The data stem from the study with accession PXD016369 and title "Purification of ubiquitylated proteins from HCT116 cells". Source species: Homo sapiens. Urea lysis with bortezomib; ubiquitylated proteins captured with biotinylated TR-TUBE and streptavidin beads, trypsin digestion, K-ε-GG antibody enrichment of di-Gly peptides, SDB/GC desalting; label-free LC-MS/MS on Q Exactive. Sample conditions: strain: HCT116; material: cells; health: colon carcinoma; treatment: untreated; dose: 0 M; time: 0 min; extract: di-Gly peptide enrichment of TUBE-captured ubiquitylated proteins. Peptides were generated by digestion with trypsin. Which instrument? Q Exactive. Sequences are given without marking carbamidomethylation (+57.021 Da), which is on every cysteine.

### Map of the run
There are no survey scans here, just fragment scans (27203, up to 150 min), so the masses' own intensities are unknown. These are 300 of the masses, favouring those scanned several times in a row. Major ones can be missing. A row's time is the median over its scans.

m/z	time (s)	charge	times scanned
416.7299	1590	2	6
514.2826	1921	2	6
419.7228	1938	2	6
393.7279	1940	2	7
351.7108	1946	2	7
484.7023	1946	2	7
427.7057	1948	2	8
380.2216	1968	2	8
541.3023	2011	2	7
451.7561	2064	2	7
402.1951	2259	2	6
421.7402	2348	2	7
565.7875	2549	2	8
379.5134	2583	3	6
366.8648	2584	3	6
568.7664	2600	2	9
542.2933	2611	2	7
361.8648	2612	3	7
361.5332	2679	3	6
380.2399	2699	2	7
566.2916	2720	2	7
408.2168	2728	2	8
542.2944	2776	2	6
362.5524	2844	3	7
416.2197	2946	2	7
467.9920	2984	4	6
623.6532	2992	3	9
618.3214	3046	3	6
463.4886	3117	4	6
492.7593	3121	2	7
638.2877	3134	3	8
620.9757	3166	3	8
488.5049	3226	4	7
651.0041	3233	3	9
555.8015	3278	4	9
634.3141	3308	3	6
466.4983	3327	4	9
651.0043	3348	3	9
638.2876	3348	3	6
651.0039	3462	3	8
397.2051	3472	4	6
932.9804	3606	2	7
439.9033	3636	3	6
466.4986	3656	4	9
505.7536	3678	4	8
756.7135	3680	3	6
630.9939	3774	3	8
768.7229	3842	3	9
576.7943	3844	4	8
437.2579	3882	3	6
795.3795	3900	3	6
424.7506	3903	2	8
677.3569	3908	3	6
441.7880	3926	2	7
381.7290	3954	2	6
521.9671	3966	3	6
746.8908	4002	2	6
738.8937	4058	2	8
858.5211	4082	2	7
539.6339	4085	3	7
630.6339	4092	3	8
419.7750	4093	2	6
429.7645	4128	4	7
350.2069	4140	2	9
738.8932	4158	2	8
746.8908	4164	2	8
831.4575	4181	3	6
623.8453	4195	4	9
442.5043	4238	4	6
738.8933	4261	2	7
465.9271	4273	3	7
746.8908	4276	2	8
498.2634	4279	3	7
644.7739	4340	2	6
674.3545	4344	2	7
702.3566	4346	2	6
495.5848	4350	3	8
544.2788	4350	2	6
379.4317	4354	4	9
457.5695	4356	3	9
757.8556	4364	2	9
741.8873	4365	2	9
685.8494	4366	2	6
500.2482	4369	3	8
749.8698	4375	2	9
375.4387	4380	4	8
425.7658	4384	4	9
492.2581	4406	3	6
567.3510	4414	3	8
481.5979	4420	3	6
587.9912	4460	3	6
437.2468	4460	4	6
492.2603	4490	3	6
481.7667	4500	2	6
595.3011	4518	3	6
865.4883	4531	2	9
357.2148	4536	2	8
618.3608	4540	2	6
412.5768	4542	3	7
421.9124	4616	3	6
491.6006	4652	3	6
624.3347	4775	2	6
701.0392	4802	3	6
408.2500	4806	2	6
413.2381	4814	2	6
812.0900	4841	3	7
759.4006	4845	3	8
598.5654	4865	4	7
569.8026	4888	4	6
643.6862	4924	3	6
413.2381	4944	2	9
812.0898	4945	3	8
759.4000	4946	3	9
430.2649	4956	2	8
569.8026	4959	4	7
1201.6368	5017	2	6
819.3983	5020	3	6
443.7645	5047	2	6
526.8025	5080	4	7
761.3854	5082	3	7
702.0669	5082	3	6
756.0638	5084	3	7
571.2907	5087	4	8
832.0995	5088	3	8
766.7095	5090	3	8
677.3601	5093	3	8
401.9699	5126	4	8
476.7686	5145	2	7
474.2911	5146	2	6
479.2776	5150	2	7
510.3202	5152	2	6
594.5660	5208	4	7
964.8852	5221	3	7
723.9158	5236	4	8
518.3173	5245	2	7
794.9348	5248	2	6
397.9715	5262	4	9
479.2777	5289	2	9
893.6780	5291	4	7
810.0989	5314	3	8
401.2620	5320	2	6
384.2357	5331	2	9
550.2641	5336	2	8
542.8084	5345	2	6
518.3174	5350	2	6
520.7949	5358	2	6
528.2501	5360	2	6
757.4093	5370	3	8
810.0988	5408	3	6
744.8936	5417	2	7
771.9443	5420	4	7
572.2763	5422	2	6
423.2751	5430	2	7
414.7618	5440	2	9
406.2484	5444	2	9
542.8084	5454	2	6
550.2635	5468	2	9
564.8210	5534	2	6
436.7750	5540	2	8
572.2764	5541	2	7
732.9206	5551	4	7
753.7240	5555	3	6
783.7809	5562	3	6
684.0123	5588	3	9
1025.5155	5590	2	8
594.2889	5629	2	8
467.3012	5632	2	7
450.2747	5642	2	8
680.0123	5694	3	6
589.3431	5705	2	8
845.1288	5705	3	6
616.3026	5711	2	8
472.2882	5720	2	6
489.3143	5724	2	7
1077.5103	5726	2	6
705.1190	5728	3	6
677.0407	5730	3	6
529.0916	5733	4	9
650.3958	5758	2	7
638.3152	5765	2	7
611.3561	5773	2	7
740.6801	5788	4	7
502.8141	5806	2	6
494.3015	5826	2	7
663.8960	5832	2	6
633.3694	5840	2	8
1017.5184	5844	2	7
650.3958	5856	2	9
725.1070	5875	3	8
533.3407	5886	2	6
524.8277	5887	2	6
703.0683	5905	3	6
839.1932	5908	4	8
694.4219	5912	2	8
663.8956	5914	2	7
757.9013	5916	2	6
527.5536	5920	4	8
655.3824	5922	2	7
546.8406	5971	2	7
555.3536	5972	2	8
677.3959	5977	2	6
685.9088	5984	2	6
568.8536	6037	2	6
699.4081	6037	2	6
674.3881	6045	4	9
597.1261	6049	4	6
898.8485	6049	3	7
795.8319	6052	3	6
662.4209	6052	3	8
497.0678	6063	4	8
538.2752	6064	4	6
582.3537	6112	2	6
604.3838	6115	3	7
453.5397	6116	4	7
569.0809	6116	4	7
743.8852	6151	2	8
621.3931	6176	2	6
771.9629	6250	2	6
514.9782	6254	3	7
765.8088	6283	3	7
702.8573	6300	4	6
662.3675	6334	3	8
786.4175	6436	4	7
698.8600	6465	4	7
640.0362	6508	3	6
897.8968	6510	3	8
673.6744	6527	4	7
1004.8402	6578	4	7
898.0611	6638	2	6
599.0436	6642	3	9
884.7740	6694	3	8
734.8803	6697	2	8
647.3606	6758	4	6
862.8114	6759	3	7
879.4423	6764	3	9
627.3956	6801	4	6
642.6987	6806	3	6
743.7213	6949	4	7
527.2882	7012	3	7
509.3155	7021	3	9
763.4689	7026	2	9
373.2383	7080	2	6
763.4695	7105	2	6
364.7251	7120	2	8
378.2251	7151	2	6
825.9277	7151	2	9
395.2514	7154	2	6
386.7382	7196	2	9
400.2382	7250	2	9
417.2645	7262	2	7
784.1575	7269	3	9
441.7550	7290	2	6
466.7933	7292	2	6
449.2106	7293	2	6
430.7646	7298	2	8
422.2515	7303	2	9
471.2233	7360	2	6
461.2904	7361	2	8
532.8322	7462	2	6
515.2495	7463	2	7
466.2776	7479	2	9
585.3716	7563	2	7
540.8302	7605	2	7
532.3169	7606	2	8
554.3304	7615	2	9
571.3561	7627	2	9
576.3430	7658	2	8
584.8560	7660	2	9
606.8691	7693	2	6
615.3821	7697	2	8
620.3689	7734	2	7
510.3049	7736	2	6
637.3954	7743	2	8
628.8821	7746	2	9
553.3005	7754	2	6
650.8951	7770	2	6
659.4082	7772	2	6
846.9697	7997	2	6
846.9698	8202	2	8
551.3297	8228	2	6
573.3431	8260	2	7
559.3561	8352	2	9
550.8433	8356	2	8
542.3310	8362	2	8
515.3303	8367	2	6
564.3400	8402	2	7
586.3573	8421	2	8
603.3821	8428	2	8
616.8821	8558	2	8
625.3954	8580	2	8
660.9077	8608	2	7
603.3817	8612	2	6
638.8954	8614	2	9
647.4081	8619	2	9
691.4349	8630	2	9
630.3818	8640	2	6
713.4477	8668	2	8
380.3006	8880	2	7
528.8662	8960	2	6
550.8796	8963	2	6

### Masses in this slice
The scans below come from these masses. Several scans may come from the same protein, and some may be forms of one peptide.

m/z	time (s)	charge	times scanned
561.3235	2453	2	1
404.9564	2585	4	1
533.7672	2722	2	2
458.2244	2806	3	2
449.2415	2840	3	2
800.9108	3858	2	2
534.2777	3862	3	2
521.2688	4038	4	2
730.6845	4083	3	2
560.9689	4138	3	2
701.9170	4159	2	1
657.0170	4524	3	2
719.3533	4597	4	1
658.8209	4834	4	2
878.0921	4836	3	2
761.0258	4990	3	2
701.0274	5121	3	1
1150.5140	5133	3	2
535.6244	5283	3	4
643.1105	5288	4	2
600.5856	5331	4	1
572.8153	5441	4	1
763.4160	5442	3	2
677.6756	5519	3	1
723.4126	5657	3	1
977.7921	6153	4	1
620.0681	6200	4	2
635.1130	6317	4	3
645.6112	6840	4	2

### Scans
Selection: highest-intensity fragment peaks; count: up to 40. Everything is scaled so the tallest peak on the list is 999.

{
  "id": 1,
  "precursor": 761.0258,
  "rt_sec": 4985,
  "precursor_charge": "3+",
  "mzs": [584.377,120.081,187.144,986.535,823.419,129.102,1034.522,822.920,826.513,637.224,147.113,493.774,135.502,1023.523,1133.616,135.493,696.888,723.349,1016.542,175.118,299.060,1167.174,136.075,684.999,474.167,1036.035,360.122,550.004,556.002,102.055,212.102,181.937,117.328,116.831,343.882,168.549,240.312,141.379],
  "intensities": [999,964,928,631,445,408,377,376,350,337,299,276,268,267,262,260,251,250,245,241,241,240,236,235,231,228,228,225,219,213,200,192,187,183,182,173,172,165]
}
Interpretation: NPM[Oxidation]DYPVEDAFCK[GG]PQLVK 90%
Protein: Retinoic acid-induced protein 3 (GPRC5A, Q8NFJ5)
Marked peaks:
- 584.377: y5
- 120.081: immonium F
- 986.535: y7
- 823.419: y13++ isotope
- 129.102: y1-H2O
- 822.920: y13++
- 826.513: y6
- 637.224: b5
- 147.113: y1
- 493.774: y7++
- 1133.616: y8
- 136.075: immonium Y
- 474.167: b4
- 360.122: internal-PM[Oxidation]D
- 102.055: immonium E
- 212.102: b2

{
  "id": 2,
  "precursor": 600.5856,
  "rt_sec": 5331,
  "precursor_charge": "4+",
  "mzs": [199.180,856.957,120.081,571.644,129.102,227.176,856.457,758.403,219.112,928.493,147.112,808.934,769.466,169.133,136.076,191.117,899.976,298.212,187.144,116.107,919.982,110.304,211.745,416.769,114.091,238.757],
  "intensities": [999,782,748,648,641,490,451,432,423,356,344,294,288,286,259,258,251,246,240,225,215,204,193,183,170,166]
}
Interpretation: IIAFVGSPVEDNEK[GG]DLVKLAK 60%; else IIAFVGSPVEDNEKDLVK[GG]LAK 30%
Protein: 26S proteasome non-ATPase regulatory subunit 4 (PSMD4, P55036)
Marked peaks for the first candidate:
- 199.180: a2
- 856.957: y14++ isotope
- 120.081: immonium F
- 129.102: y1-H2O
- 227.176: b2
- 856.457: y14++
- 758.403: y12++
- 219.112: internal-AF
- 928.493: y16++
- 147.112: y1
- 191.117: internal-AF-CO
- 899.976: y15++
- 298.212: b3
- 919.982: y16-NH3++

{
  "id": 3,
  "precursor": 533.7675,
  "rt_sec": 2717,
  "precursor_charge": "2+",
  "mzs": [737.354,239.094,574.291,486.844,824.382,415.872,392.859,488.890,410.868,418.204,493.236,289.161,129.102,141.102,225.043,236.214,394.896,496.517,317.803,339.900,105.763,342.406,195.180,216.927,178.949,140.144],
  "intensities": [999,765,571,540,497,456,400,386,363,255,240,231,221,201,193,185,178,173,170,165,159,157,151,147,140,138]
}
Interpretation: K[GG]SYGVENR 99%
Protein: Retinoic acid-induced protein 3 (GPRC5A, Q8NFJ5)
Marked peaks:
- 737.354: y6
- 574.291: y5
- 824.382: y7
- 418.204: y3
- 493.236: b3
- 289.161: y2

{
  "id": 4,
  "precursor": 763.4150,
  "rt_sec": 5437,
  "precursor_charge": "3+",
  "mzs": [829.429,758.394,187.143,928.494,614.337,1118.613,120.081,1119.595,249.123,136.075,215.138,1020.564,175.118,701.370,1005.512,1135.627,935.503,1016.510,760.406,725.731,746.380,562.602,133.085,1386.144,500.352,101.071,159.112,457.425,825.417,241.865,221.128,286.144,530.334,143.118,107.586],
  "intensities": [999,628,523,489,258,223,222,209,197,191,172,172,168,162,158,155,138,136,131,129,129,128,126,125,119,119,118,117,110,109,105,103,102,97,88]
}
Interpretation: FTGLSKEELLK[GG]VAGSPGWVR 98%
Protein: Amino acid transporter heavy chain SLC3A2 (SLC3A2, P08195)
Marked peaks:
- 829.429: y8
- 758.394: y7
- 928.494: y9
- 614.337: y5
- 1118.613: b10
- 120.081: immonium F
- 249.123: b2
- 1020.564: y18++
- 175.118: y1
- 701.370: y6
- 1005.512: b9
- 935.503: y16++
- 746.380: b7-NH3
- 221.128: a2

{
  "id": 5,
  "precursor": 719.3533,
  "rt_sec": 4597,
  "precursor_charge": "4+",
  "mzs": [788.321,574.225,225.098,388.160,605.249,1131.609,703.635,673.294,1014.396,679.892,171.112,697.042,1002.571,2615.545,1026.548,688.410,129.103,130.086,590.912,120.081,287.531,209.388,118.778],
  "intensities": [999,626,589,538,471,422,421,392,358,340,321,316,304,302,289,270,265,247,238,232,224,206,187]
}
Interpretation: SHYADVDPENQNFLLESNLGK[GG]K[GG]K 40%
Protein: Sodium-coupled neutral amino acid symporter 2 (SLC38A2, Q96QD8), if the peptide is right
Marked peaks:
- 788.321: b7
- 574.225: b5
- 225.098: b2
- 388.160: b3
- 1131.609: y8
- 673.294: b6
- 171.112: internal-LG
- 1002.571: y7
- 688.410: y4
- 129.103: y1-H2O
- 130.086: y1-NH3
- 120.081: immonium F

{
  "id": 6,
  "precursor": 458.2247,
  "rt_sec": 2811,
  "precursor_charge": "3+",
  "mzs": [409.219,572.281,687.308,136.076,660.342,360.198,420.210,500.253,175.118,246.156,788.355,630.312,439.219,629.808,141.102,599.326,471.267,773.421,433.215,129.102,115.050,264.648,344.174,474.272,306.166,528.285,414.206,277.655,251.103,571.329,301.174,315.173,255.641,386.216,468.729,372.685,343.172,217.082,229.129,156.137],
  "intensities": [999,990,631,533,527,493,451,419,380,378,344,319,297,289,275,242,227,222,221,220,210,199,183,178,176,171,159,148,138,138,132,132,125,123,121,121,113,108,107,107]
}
Interpretation: REGK[GG]TDYYAR 99%
Protein: Large ribosomal subunit protein uL18 (RPL5, P46777)
Marked peaks:
- 409.219: y3
- 572.281: y4
- 687.308: y5
- 136.076: immonium Y
- 175.118: y1
- 246.156: y2
- 788.355: y6
- 315.173: a3
- 343.172: b3
- 217.082: internal-TD
- 229.129: y2-NH3

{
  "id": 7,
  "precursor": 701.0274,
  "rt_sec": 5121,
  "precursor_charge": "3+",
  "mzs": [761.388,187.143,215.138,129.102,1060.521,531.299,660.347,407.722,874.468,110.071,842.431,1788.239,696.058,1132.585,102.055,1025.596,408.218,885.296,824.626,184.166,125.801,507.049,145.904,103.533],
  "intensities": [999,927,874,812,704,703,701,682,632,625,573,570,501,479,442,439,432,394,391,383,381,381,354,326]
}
Interpretation: TGK[GG]VDNIQAGELTEGIWR 90%
Protein: FACT complex subunit SSRP1 (SSRP1, Q08945)
Marked peaks:
- 761.388: y6
- 531.299: y4
- 660.347: y5
- 874.468: y7
- 842.431: b7
- 102.055: immonium E

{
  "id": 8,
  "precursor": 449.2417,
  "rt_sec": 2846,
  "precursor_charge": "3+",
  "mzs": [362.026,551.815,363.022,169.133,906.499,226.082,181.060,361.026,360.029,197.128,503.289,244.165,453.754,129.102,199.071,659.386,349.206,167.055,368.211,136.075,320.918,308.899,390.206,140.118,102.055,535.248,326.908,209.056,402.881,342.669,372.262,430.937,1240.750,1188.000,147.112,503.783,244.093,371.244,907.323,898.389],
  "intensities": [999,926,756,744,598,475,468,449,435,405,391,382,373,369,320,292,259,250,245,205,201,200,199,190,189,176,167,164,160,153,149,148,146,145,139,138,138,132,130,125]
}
Interpretation: ENPVYEK[GG]KPK 90%; else ENPVYEKK[GG]PK 10%
Protein: Large ribosomal subunit protein uL18 (RPL5, P46777)
Marked peaks for the first candidate:
- 551.815: y8++
- 906.499: y6
- 226.082: b2-H2O
- 503.289: y7++
- 244.165: y2
- 453.754: y6++
- 129.102: y1-H2O
- 368.211: y8+++
- 136.075: immonium Y
- 102.055: a1
- 535.248: internal-YEK[GG]
- 372.262: y3
- 147.112: y1
- 244.093: b2

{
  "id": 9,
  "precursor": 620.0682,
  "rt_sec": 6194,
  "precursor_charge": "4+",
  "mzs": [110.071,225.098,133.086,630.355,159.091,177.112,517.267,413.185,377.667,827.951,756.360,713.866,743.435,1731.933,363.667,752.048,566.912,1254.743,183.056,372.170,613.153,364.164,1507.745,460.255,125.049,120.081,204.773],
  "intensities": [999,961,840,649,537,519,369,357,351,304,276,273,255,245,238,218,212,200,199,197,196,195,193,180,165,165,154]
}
Interpretation: SHFASSHALICISHWILGIGDR 90%
Protein: DNA-dependent protein kinase catalytic subunit (PRKDC, P78527)
Marked peaks:
- 110.071: immonium H
- 225.098: b2
- 630.355: y6
- 159.091: immonium W
- 517.267: y5
- 413.185: b8++
- 377.667: b7++
- 713.866: y12++
- 743.435: y7
- 372.170: b3
- 460.255: y4
- 120.081: immonium F

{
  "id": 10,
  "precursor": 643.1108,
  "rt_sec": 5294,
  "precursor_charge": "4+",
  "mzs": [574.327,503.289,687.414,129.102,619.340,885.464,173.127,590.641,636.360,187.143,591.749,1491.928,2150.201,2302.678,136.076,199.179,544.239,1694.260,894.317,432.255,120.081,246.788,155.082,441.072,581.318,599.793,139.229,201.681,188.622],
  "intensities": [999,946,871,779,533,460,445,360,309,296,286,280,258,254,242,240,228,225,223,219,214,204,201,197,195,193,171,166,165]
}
Interpretation: SLKSDM[Oxidation]M[Oxidation]SHLVKIPGIIIAASAVR 55%
Protein: DNA replication licensing factor MCM5 (MCM5, P33992), if the peptide is right
Marked peaks:
- 574.327: y6
- 503.289: y5
- 687.414: y7
- 885.464: b16++
- 173.127: a2
- 590.641: b16+++
- 432.255: y4
- 155.082: internal-PG

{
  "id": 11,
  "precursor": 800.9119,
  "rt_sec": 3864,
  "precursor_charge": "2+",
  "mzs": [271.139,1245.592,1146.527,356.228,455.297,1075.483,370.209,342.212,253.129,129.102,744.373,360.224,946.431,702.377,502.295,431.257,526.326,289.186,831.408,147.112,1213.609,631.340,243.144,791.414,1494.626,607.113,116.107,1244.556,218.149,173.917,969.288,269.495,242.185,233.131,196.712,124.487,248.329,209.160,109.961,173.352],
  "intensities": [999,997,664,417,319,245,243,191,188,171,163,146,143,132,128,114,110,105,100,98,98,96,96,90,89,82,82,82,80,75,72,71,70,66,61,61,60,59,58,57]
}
Interpretation: IK[GG]VAEDEAEAAAAAK 99%
Protein: Amino acid transporter heavy chain SLC3A2 (SLC3A2, P08195)
Marked peaks:
- 1245.592: y13
- 1146.527: y12
- 356.228: b2
- 455.297: b3
- 1075.483: y11
- 342.212: y4-H2O
- 129.102: y1-H2O
- 744.373: y14++
- 360.224: y4
- 702.377: y8
- 502.295: y6
- 431.257: y5
- 526.326: b4
- 289.186: y3
- 831.408: y9
- 147.112: y1
- 631.340: y7
- 218.149: y2

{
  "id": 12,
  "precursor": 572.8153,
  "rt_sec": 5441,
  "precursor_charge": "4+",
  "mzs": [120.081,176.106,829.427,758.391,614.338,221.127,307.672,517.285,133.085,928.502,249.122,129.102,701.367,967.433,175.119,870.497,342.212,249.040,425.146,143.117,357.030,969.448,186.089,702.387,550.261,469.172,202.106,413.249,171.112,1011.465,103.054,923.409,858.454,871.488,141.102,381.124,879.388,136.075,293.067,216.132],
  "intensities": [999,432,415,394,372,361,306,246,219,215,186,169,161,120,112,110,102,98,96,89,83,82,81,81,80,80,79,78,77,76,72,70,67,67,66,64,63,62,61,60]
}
Interpretation: FTGLSK[GG]EELLKVAGSPGWVR 50%; else FTGLSKEELLK[GG]VAGSPGWVR 40%
Protein: Amino acid transporter heavy chain SLC3A2 (SLC3A2, P08195)
Marked peaks for the first candidate:
- 120.081: immonium F
- 829.427: y8
- 758.391: y7
- 614.338: y5
- 221.127: a2
- 307.672: y5++
- 517.285: y4
- 928.502: y9
- 249.122: b2
- 701.367: y6
- 175.119: y1
- 143.117: internal-GL-CO
- 171.112: internal-GL

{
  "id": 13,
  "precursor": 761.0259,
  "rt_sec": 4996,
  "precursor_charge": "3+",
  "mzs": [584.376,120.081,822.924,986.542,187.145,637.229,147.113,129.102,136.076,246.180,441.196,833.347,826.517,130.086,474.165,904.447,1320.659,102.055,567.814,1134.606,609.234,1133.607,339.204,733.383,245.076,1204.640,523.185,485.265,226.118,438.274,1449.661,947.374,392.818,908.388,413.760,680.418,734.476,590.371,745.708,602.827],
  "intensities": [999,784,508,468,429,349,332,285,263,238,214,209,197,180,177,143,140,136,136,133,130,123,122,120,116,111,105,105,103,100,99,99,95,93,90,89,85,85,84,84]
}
The same precursor as scan 1 and at about the same time. Shared peaks include that scan's b4, b5, y1, y5, y6, y7, y8 and y13++.
Interpretation: NPM[Oxidation]DYPVEDAFCK[GG]PQLVK 99%
Protein: Retinoic acid-induced protein 3 (GPRC5A, Q8NFJ5)
Marked peaks:
- 584.376: y5
- 120.081: immonium F
- 822.924: y13++
- 986.542: y7
- 637.229: b5
- 147.113: y1
- 129.102: y1-H2O
- 136.076: immonium Y
- 246.180: y2
- 441.196: internal-PVED
- 833.347: b7
- 826.517: y6
- 130.086: y1-NH3
- 474.165: b4
- 904.447: y14++
- 102.055: immonium E
- 1134.606: y8 isotope
- 609.234: a5
- 1133.607: y8
- 339.204: internal-PQL
- 245.076: internal-ED
- 1204.640: y9
- 523.185: internal-PM[Oxidation]DY
- 485.265: y7-NH3++
- 226.118: internal-PQ
- 413.760: y6++
- 602.827: y9++

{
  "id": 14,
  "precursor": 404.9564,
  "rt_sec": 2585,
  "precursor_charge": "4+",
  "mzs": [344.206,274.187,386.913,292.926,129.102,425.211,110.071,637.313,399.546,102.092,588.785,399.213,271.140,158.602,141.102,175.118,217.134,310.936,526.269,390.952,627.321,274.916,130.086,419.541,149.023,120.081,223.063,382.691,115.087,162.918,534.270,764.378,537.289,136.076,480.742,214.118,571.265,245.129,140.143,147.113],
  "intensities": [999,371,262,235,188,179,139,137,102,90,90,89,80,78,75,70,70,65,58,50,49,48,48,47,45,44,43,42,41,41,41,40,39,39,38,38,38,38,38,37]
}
Interpretation: TK[GG]PFQHHTHDVR 99%
Protein: U3 small nucleolar RNA-associated protein 4 homolog (UTP4, Q969X6)
Marked peaks:
- 274.187: y2
- 425.211: y10+++
- 110.071: immonium H
- 637.313: y10++
- 588.785: y9++
- 175.118: y1
- 526.269: y4
- 627.321: y5
- 120.081: immonium F
- 382.691: y6++
- 764.378: y6

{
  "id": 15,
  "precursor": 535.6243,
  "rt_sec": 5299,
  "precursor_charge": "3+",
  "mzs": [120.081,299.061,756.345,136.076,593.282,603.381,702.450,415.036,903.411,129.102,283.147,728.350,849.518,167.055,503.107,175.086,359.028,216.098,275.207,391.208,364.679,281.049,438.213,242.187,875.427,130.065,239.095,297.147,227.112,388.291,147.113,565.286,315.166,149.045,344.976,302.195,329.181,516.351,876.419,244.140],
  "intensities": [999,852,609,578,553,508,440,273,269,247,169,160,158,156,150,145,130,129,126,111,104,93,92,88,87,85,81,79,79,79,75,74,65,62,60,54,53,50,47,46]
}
Interpretation: DK[GG]LKM[Oxidation]EVDQLKK 70%; else DKLK[GG]M[Oxidation]EVDQLKK 20%
Protein: Guanine nucleotide-binding protein G(T) subunit gamma-T1 (GNGT1, P63211)
Marked peaks for the first candidate:
- 129.102: y1-H2O
- 275.207: y2
- 438.213: b6++
- 875.427: b6
- 388.291: y3
- 147.113: y1
- 516.351: y4

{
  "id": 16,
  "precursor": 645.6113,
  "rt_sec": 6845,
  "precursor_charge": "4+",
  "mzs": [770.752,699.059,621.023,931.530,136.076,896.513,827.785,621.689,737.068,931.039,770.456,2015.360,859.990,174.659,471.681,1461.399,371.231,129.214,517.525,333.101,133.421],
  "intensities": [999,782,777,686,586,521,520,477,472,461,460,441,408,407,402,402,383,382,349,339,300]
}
Interpretation: VGLTNYAAAYCTGLLLARRLLNR 30%
Protein: Large ribosomal subunit protein uL18 (RPL5, P46777), if the peptide is right
Marked peaks:
- 770.752: y20+++
- 699.059: y18+++
- 621.023: y16+++
- 136.076: immonium Y
- 737.068: y19+++
- 931.039: y16++
- 859.990: y14++
- 371.231: b4

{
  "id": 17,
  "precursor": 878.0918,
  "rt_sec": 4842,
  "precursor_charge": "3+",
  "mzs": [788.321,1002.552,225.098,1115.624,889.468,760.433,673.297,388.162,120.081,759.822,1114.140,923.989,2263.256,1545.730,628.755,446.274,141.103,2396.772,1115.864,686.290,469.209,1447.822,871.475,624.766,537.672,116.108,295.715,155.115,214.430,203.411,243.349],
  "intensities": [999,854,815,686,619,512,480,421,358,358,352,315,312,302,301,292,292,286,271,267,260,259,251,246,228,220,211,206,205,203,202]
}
Interpretation: SHYADVDPENQNFLLESNLGK[GG]K 85%
Protein: Sodium-coupled neutral amino acid symporter 2 (SLC38A2, Q96QD8)
Marked peaks:
- 788.321: b7
- 1002.552: y8
- 225.098: b2
- 1115.624: y9
- 889.468: y7
- 760.433: y6
- 673.297: b6
- 388.162: b3
- 120.081: immonium F
- 628.755: b11++
- 446.274: y3
- 871.475: y7-H2O

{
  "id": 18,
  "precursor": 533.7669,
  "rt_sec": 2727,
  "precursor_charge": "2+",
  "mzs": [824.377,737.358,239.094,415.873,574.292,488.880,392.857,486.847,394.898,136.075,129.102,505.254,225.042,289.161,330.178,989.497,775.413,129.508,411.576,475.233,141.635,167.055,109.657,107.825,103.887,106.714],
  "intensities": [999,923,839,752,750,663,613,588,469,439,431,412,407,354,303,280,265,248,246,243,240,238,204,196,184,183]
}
The same precursor as scan 3 and at about the same time. Shared peaks include that scan's y2, y5, y6 and y7.
Interpretation: K[GG]SYGVENR 98%
Protein: Retinoic acid-induced protein 3 (GPRC5A, Q8NFJ5)
Marked peaks:
- 824.377: y7
- 737.358: y6
- 574.292: y5
- 136.075: immonium Y
- 289.161: y2
- 330.178: b2
- 475.233: b3-H2O

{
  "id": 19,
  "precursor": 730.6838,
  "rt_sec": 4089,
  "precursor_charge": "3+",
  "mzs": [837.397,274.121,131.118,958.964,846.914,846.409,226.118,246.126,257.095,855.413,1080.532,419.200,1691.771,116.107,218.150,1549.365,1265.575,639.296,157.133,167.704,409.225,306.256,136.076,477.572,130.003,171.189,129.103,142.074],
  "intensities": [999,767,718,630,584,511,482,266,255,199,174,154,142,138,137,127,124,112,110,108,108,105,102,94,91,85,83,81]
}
Interpretation: LCPQPSK[GG]GEELPTYEEAK 90%
Protein: Angiomotin-like protein 2 (AMOTL2, Q9Y2J4)
Marked peaks:
- 837.397: y7
- 274.121: b2
- 958.964: y16++
- 846.914: y14++ isotope
- 846.409: y14++
- 226.118: internal-PQ
- 246.126: a2
- 419.200: y7++
- 218.150: y2
- 1265.575: y11
- 639.296: y5
- 136.076: immonium Y
- 129.103: y1-H2O

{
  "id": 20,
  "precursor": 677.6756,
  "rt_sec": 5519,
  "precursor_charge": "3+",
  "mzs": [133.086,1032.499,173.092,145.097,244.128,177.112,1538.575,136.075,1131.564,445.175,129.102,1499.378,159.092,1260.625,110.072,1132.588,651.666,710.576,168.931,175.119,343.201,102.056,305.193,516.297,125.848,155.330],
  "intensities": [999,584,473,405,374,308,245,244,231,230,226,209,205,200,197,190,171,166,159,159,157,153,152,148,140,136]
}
Interpretation: TAAVWEEIVGESNDK[GG]LR 90%
Protein: Nucleoporin SEH1 (SEH1L, Q96EE3)
Marked peaks:
- 1032.499: y8
- 173.092: b2
- 145.097: a2
- 244.128: b3
- 1131.564: y9
- 159.092: immonium W
- 175.119: y1
- 343.201: b4
- 102.056: immonium E

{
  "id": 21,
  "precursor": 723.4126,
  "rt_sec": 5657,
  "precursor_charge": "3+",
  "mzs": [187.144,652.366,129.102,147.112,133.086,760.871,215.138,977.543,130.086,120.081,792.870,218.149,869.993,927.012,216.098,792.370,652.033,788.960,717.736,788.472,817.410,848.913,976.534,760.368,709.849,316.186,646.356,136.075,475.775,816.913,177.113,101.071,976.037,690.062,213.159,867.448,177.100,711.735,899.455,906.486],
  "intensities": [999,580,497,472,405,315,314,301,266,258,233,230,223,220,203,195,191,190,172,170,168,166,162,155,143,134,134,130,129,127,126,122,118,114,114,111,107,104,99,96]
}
Interpretation: TLTNYKAFSQFVRPLIAAK 90%
Protein: Chromodomain-helicase-DNA-binding protein 4 (CHD4, Q14839)
Marked peaks:
- 187.144: a2
- 129.102: y1-H2O
- 147.112: y1
- 215.138: b2
- 977.543: y17++
- 130.086: y1-NH3
- 120.081: immonium F
- 218.149: y2
- 869.993: y15++
- 927.012: y16++
- 216.098: internal-TN
- 652.033: y17+++
- 717.736: p-NH3+++
- 788.472: y14++
- 976.534: b17++ isotope
- 316.186: b3
- 136.075: immonium Y
- 101.071: immonium Q
- 976.037: b17++

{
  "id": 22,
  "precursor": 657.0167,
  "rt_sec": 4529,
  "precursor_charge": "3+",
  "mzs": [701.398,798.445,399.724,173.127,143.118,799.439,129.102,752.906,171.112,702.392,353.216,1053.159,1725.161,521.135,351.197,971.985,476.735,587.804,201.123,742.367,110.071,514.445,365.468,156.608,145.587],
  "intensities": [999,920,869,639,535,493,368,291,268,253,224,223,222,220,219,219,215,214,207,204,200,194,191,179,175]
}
Interpretation: GLSLVDK[GG]ENTPPALSGTR 60%
Protein: Ribonucleoside-diphosphate reductase subunit M2 (RRM2, P31350), if the peptide is right
Marked peaks:
- 701.398: y7
- 798.445: y8
- 399.724: y8++
- 173.127: internal-LS-CO
- 143.118: a2
- 171.112: b2
- 353.216: b4-H2O
- 351.197: y7++
- 201.123: internal-LS

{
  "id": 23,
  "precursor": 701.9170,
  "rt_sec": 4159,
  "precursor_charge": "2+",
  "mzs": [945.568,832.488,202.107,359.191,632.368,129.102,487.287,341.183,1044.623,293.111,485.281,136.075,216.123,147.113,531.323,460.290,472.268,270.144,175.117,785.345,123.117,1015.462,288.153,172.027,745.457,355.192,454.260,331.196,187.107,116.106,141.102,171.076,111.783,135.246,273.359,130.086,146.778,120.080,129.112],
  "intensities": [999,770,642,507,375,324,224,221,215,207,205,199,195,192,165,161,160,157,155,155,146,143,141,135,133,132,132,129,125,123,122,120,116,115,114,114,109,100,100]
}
Interpretation: VSTAVLSITAK[GG]AK 99%
Protein: 26S proteasome non-ATPase regulatory subunit 1 (PSMD1, Q99460)
Marked peaks:
- 945.568: y8
- 832.488: y7
- 359.191: b4
- 632.368: y5
- 129.102: y1-H2O
- 341.183: b4-H2O
- 1044.623: y9
- 147.113: y1
- 531.323: y4
- 460.290: y3
- 270.144: b3-H2O
- 288.153: b3
- 745.457: y6
- 331.196: a4
- 187.107: b2
- 130.086: y1-NH3

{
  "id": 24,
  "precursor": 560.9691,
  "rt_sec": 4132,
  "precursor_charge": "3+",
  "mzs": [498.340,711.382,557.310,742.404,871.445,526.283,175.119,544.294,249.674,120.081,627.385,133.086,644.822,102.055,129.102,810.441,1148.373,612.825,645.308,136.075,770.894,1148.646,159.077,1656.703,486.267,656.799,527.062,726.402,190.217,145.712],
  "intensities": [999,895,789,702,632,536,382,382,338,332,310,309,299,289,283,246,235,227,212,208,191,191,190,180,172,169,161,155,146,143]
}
Interpretation: TK[GG]AAAPGVEDEPLLR 99%
Protein: Ribonucleoside-diphosphate reductase subunit M2 (RRM2, P31350)
Marked peaks:
- 498.340: y4
- 711.382: b7
- 557.310: b5
- 742.404: y6
- 871.445: y7
- 175.119: y1
- 249.674: y4++
- 627.385: y5
- 102.055: immonium E
- 810.441: b8
- 486.267: b4

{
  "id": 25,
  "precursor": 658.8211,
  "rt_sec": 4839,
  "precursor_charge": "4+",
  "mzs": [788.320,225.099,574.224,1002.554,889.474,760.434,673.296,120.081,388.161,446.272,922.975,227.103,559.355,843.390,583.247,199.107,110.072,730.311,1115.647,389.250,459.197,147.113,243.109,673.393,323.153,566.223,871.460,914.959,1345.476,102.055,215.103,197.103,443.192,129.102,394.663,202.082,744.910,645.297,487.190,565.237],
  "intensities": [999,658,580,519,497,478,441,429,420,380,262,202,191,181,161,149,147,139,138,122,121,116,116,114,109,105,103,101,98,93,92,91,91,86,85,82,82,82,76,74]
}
Same neutral mass as scan 17, in a different charge state and at about the same time. Recurring here: that scan's b3, b6, b7, y3, y6, y7, y8 and y9.
Interpretation: SHYADVDPENQNFLLESNLGK[GG]K 99%
Protein: Sodium-coupled neutral amino acid symporter 2 (SLC38A2, Q96QD8)
Marked peaks:
- 788.320: b7
- 225.099: b2
- 574.224: b5
- 1002.554: y8
- 889.474: y7
- 760.434: y6
- 673.296: b6
- 120.081: immonium F
- 388.161: b3
- 446.272: y3
- 922.975: y15++
- 227.103: internal-PE
- 559.355: y4
- 583.247: internal-PENQN
- 199.107: internal-PE-CO
- 110.072: immonium H
- 730.311: internal-PENQNF
- 1115.647: y9
- 389.250: y2
- 459.197: b4
- 147.113: y1
- 243.109: internal-NQ
- 673.393: y5
- 871.460: y7-H2O
- 102.055: immonium E
- 215.103: internal-DV
- 197.103: a2
- 443.192: b8++
- 129.102: y1-H2O
- 394.663: b7++
- 202.082: internal-SN
- 645.297: a6
- 487.190: internal-HYAD

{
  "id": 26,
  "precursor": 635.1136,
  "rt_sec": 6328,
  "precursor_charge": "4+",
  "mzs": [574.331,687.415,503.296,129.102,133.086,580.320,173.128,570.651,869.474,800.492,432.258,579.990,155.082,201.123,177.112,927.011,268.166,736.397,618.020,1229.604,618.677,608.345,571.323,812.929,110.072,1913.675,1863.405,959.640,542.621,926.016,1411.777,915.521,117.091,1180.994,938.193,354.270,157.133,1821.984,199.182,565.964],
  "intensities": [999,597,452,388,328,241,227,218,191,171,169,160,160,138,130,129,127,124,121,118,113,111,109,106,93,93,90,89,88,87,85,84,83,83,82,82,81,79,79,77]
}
Interpretation: SLKSDMMSHLVKIPGIIIAASAVR 90%
Protein: DNA replication licensing factor MCM5 (MCM5, P33992)
Marked peaks:
- 574.331: y6
- 687.415: y7
- 503.296: y5
- 580.320: b16+++ isotope
- 173.128: a2
- 869.474: b16++
- 800.492: y8
- 432.258: y4
- 579.990: b16+++
- 155.082: internal-PG
- 201.123: b2
- 268.166: internal-IPG
- 1229.604: b11
- 812.929: b15++
- 110.072: immonium H
- 926.016: b17++

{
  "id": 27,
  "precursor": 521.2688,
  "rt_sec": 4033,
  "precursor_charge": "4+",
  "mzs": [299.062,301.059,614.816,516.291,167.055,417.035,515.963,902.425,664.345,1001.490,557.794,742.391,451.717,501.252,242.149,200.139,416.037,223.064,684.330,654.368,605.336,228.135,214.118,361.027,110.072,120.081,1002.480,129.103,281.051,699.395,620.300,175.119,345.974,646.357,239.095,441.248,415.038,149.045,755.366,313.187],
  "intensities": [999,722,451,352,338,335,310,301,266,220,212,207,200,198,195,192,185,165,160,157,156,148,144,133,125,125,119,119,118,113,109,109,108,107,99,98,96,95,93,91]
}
Interpretation: LQAQQDAVNIVCHSK[GG]TR 99%
Protein: 26S proteasome non-ATPase regulatory subunit 4 (PSMD4, P55036)
Marked peaks:
- 614.816: y9++
- 902.425: y6
- 664.345: y10++
- 1001.490: y7
- 557.794: y8++
- 742.391: y5
- 451.717: y6++
- 501.252: y7++
- 242.149: b2
- 684.330: b6
- 605.336: y4
- 110.072: immonium H
- 175.119: y1
- 441.248: b4
- 755.366: b7
- 313.187: b3

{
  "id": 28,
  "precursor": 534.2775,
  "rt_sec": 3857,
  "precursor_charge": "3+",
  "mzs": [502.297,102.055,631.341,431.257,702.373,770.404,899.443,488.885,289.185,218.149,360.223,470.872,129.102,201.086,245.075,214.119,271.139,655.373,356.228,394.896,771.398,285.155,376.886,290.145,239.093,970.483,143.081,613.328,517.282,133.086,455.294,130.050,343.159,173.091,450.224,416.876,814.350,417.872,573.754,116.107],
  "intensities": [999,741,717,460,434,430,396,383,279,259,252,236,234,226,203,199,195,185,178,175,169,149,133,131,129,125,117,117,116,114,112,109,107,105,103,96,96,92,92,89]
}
Same neutral mass as scan 11, in a different charge state and at about the same time. The peaks in common include scan 11's b3, y2, y3, y4, y5, y6, y7 and y8.
Interpretation: IK[GG]VAEDEAEAAAAAK 99%
Protein: Amino acid transporter heavy chain SLC3A2 (SLC3A2, P08195)
Marked peaks:
- 502.297: y6
- 102.055: immonium E
- 631.341: y7
- 431.257: y5
- 702.373: y8
- 770.404: b6
- 899.443: b7
- 289.185: y3
- 218.149: y2
- 360.223: y4
- 129.102: y1-H2O
- 201.086: internal-AE
- 245.075: internal-ED
- 214.119: internal-AAA
- 655.373: b5
- 356.228: b2
- 285.155: internal-AAAA
- 970.483: b8
- 143.081: internal-AA
- 613.328: y7-H2O
- 455.294: b3
- 343.159: internal-AEAA
- 173.091: internal-AE-CO
- 450.224: b7++

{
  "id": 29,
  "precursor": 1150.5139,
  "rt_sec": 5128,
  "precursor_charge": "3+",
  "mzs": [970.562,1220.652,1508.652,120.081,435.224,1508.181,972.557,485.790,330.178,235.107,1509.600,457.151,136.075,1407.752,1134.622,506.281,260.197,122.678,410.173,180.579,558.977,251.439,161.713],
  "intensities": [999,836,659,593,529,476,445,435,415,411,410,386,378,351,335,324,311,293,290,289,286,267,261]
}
Interpretation: FSISPDEDSSSYSSNSDFNYSYPTK[GG]QAALK 60%
Protein: Sodium-coupled neutral amino acid symporter 2 (SLC38A2, Q96QD8), if the peptide is right
Marked peaks:
- 970.562: y8
- 1220.652: y10
- 120.081: immonium F
- 435.224: b4
- 1508.181: y26++
- 485.790: y8++
- 330.178: b3-H2O
- 235.107: b2
- 136.075: immonium Y
- 260.197: y2

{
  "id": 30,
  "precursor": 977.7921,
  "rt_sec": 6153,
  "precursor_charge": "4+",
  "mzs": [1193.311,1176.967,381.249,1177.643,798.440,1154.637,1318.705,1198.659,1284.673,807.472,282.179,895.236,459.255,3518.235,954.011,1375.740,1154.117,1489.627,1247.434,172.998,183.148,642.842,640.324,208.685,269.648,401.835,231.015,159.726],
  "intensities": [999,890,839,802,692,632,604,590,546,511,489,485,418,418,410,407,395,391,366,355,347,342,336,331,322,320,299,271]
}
Interpretation: VPLAPITDPQQLQLSPLKGLSLVDK[GG]ENTPPALSGTR 40%; else VPLAPITDPQQLQLSPLK[GG]GLSLVDKENTPPALSGTR 20%
Protein: Ribonucleoside-diphosphate reductase subunit M2 (RRM2, P31350), if the peptide is right
Marked peaks for the first candidate:
- 381.249: b4
- 798.440: y8
- 807.472: b8
- 1154.117: y21++

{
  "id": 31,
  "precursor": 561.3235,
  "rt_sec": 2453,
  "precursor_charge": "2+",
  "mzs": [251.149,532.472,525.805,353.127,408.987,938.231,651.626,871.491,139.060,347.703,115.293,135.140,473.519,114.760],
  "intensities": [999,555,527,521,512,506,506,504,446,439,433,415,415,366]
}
Interpretation: LHTVQPK[GG]GK 35%; else LHTVQPKGK[GG] 20%
Protein: 26S proteasome non-ATPase regulatory subunit 4 (PSMD4, P55036) (or a close relative), if the peptide is right
Marked peaks for the first candidate:
- 251.149: b2
- 871.491: y7

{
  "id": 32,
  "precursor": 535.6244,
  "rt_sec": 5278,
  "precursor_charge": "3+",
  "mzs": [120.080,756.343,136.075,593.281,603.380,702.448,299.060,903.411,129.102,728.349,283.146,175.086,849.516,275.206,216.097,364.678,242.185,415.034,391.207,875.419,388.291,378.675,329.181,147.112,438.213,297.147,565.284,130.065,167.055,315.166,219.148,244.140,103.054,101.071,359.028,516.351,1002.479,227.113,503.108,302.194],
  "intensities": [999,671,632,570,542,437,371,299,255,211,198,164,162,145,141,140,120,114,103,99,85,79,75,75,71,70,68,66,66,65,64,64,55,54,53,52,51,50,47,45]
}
Interpretation: DK[GG]LKM[Oxidation]EVDQLKK 70%; else DKLK[GG]M[Oxidation]EVDQLKK 20%
Protein: Guanine nucleotide-binding protein G(T) subunit gamma-T1 (GNGT1, P63211)
Marked peaks for the first candidate:
- 129.102: y1-H2O
- 275.206: y2
- 875.419: b6
- 388.291: y3
- 147.112: y1
- 438.213: b6++
- 101.071: immonium Q
- 516.351: y4

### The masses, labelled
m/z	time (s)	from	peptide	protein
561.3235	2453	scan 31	LHTVQPK[GG]GK (only a guess)	PSMD4 (or a close relative), if the peptide is right
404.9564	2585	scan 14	TK[GG]PFQHHTHDVR	UTP4
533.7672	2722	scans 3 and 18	K[GG]SYGVENR	GPRC5A
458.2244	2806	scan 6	REGK[GG]TDYYAR	RPL5
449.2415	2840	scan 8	ENPVYEK[GG]KPK (site uncertain)	RPL5
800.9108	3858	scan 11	IK[GG]VAEDEAEAAAAAK	SLC3A2
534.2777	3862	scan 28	IK[GG]VAEDEAEAAAAAK	SLC3A2
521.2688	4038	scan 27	LQAQQDAVNIVCHSK[GG]TR	PSMD4
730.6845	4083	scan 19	LCPQPSK[GG]GEELPTYEEAK	AMOTL2
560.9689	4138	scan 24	TK[GG]AAAPGVEDEPLLR	RRM2
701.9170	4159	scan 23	VSTAVLSITAK[GG]AK	PSMD1
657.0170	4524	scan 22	GLSLVDK[GG]ENTPPALSGTR (uncertain)	RRM2, if the peptide is right
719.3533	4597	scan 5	SHYADVDPENQNFLLESNLGK[GG]K[GG]K (only a guess)	SLC38A2, if the peptide is right
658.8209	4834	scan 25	SHYADVDPENQNFLLESNLGK[GG]K	SLC38A2
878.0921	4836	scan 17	SHYADVDPENQNFLLESNLGK[GG]K	SLC38A2
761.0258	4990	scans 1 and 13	NPM[Oxidation]DYPVEDAFCK[GG]PQLVK	GPRC5A
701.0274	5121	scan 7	TGK[GG]VDNIQAGELTEGIWR	SSRP1
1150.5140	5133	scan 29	FSISPDEDSSSYSSNSDFNYSYPTK[GG]QAALK (uncertain)	SLC38A2, if the peptide is right
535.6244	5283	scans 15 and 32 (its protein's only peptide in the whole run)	DK[GG]LKM[Oxidation]EVDQLKK (site uncertain)	GNGT1 (rests on one peptide)
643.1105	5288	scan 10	SLKSDM[Oxidation]M[Oxidation]SHLVKIPGIIIAASAVR (uncertain)	MCM5, if the peptide is right
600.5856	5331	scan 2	IIAFVGSPVEDNEK[GG]DLVKLAK (site uncertain)	PSMD4
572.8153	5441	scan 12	FTGLSK[GG]EELLKVAGSPGWVR (site uncertain)	SLC3A2
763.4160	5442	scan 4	FTGLSKEELLK[GG]VAGSPGWVR	SLC3A2
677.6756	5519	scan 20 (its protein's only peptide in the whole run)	TAAVWEEIVGESNDK[GG]LR	SEH1L (rests on one peptide)
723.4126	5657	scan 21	TLTNYKAFSQFVRPLIAAK	CHD4
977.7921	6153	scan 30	VPLAPITDPQQLQLSPLKGLSLVDK[GG]ENTPPALSGTR (only a guess)	RRM2, if the peptide is right
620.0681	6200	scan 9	SHFASSHALICISHWILGIGDR	PRKDC
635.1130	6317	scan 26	SLKSDMMSHLVKIPGIIIAASAVR	MCM5
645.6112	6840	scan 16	VGLTNYAAAYCTGLLLARRLLNR (only a guess)	RPL5, if the peptide is right

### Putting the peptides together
- Scans 1, 3, 13 and 18: 2 peptides of Retinoic acid-induced protein 3 (GPRC5A, Q8NFJ5). These scans cover residues 273-298 of its 357 residues.
- Scans 2 and 27: 2 peptides of 26S proteasome non-ATPase regulatory subunit 4 (PSMD4, P55036). These scans cover residues 26-42 and 109-129 of its 377 residues. Scan 31 may belong here too.
- Scans 4, 11, 12 and 28: 2 peptides of Amino acid transporter heavy chain SLC3A2 (SLC3A2, P08195). These scans cover residues 146-180 of its 630 residues.
- Scans 6 and 8: 2 peptides of Large ribosomal subunit protein uL18 (RPL5, P46777). These scans cover residues 24-33 and 249-258 of its 297 residues. Scan 16 may belong here too.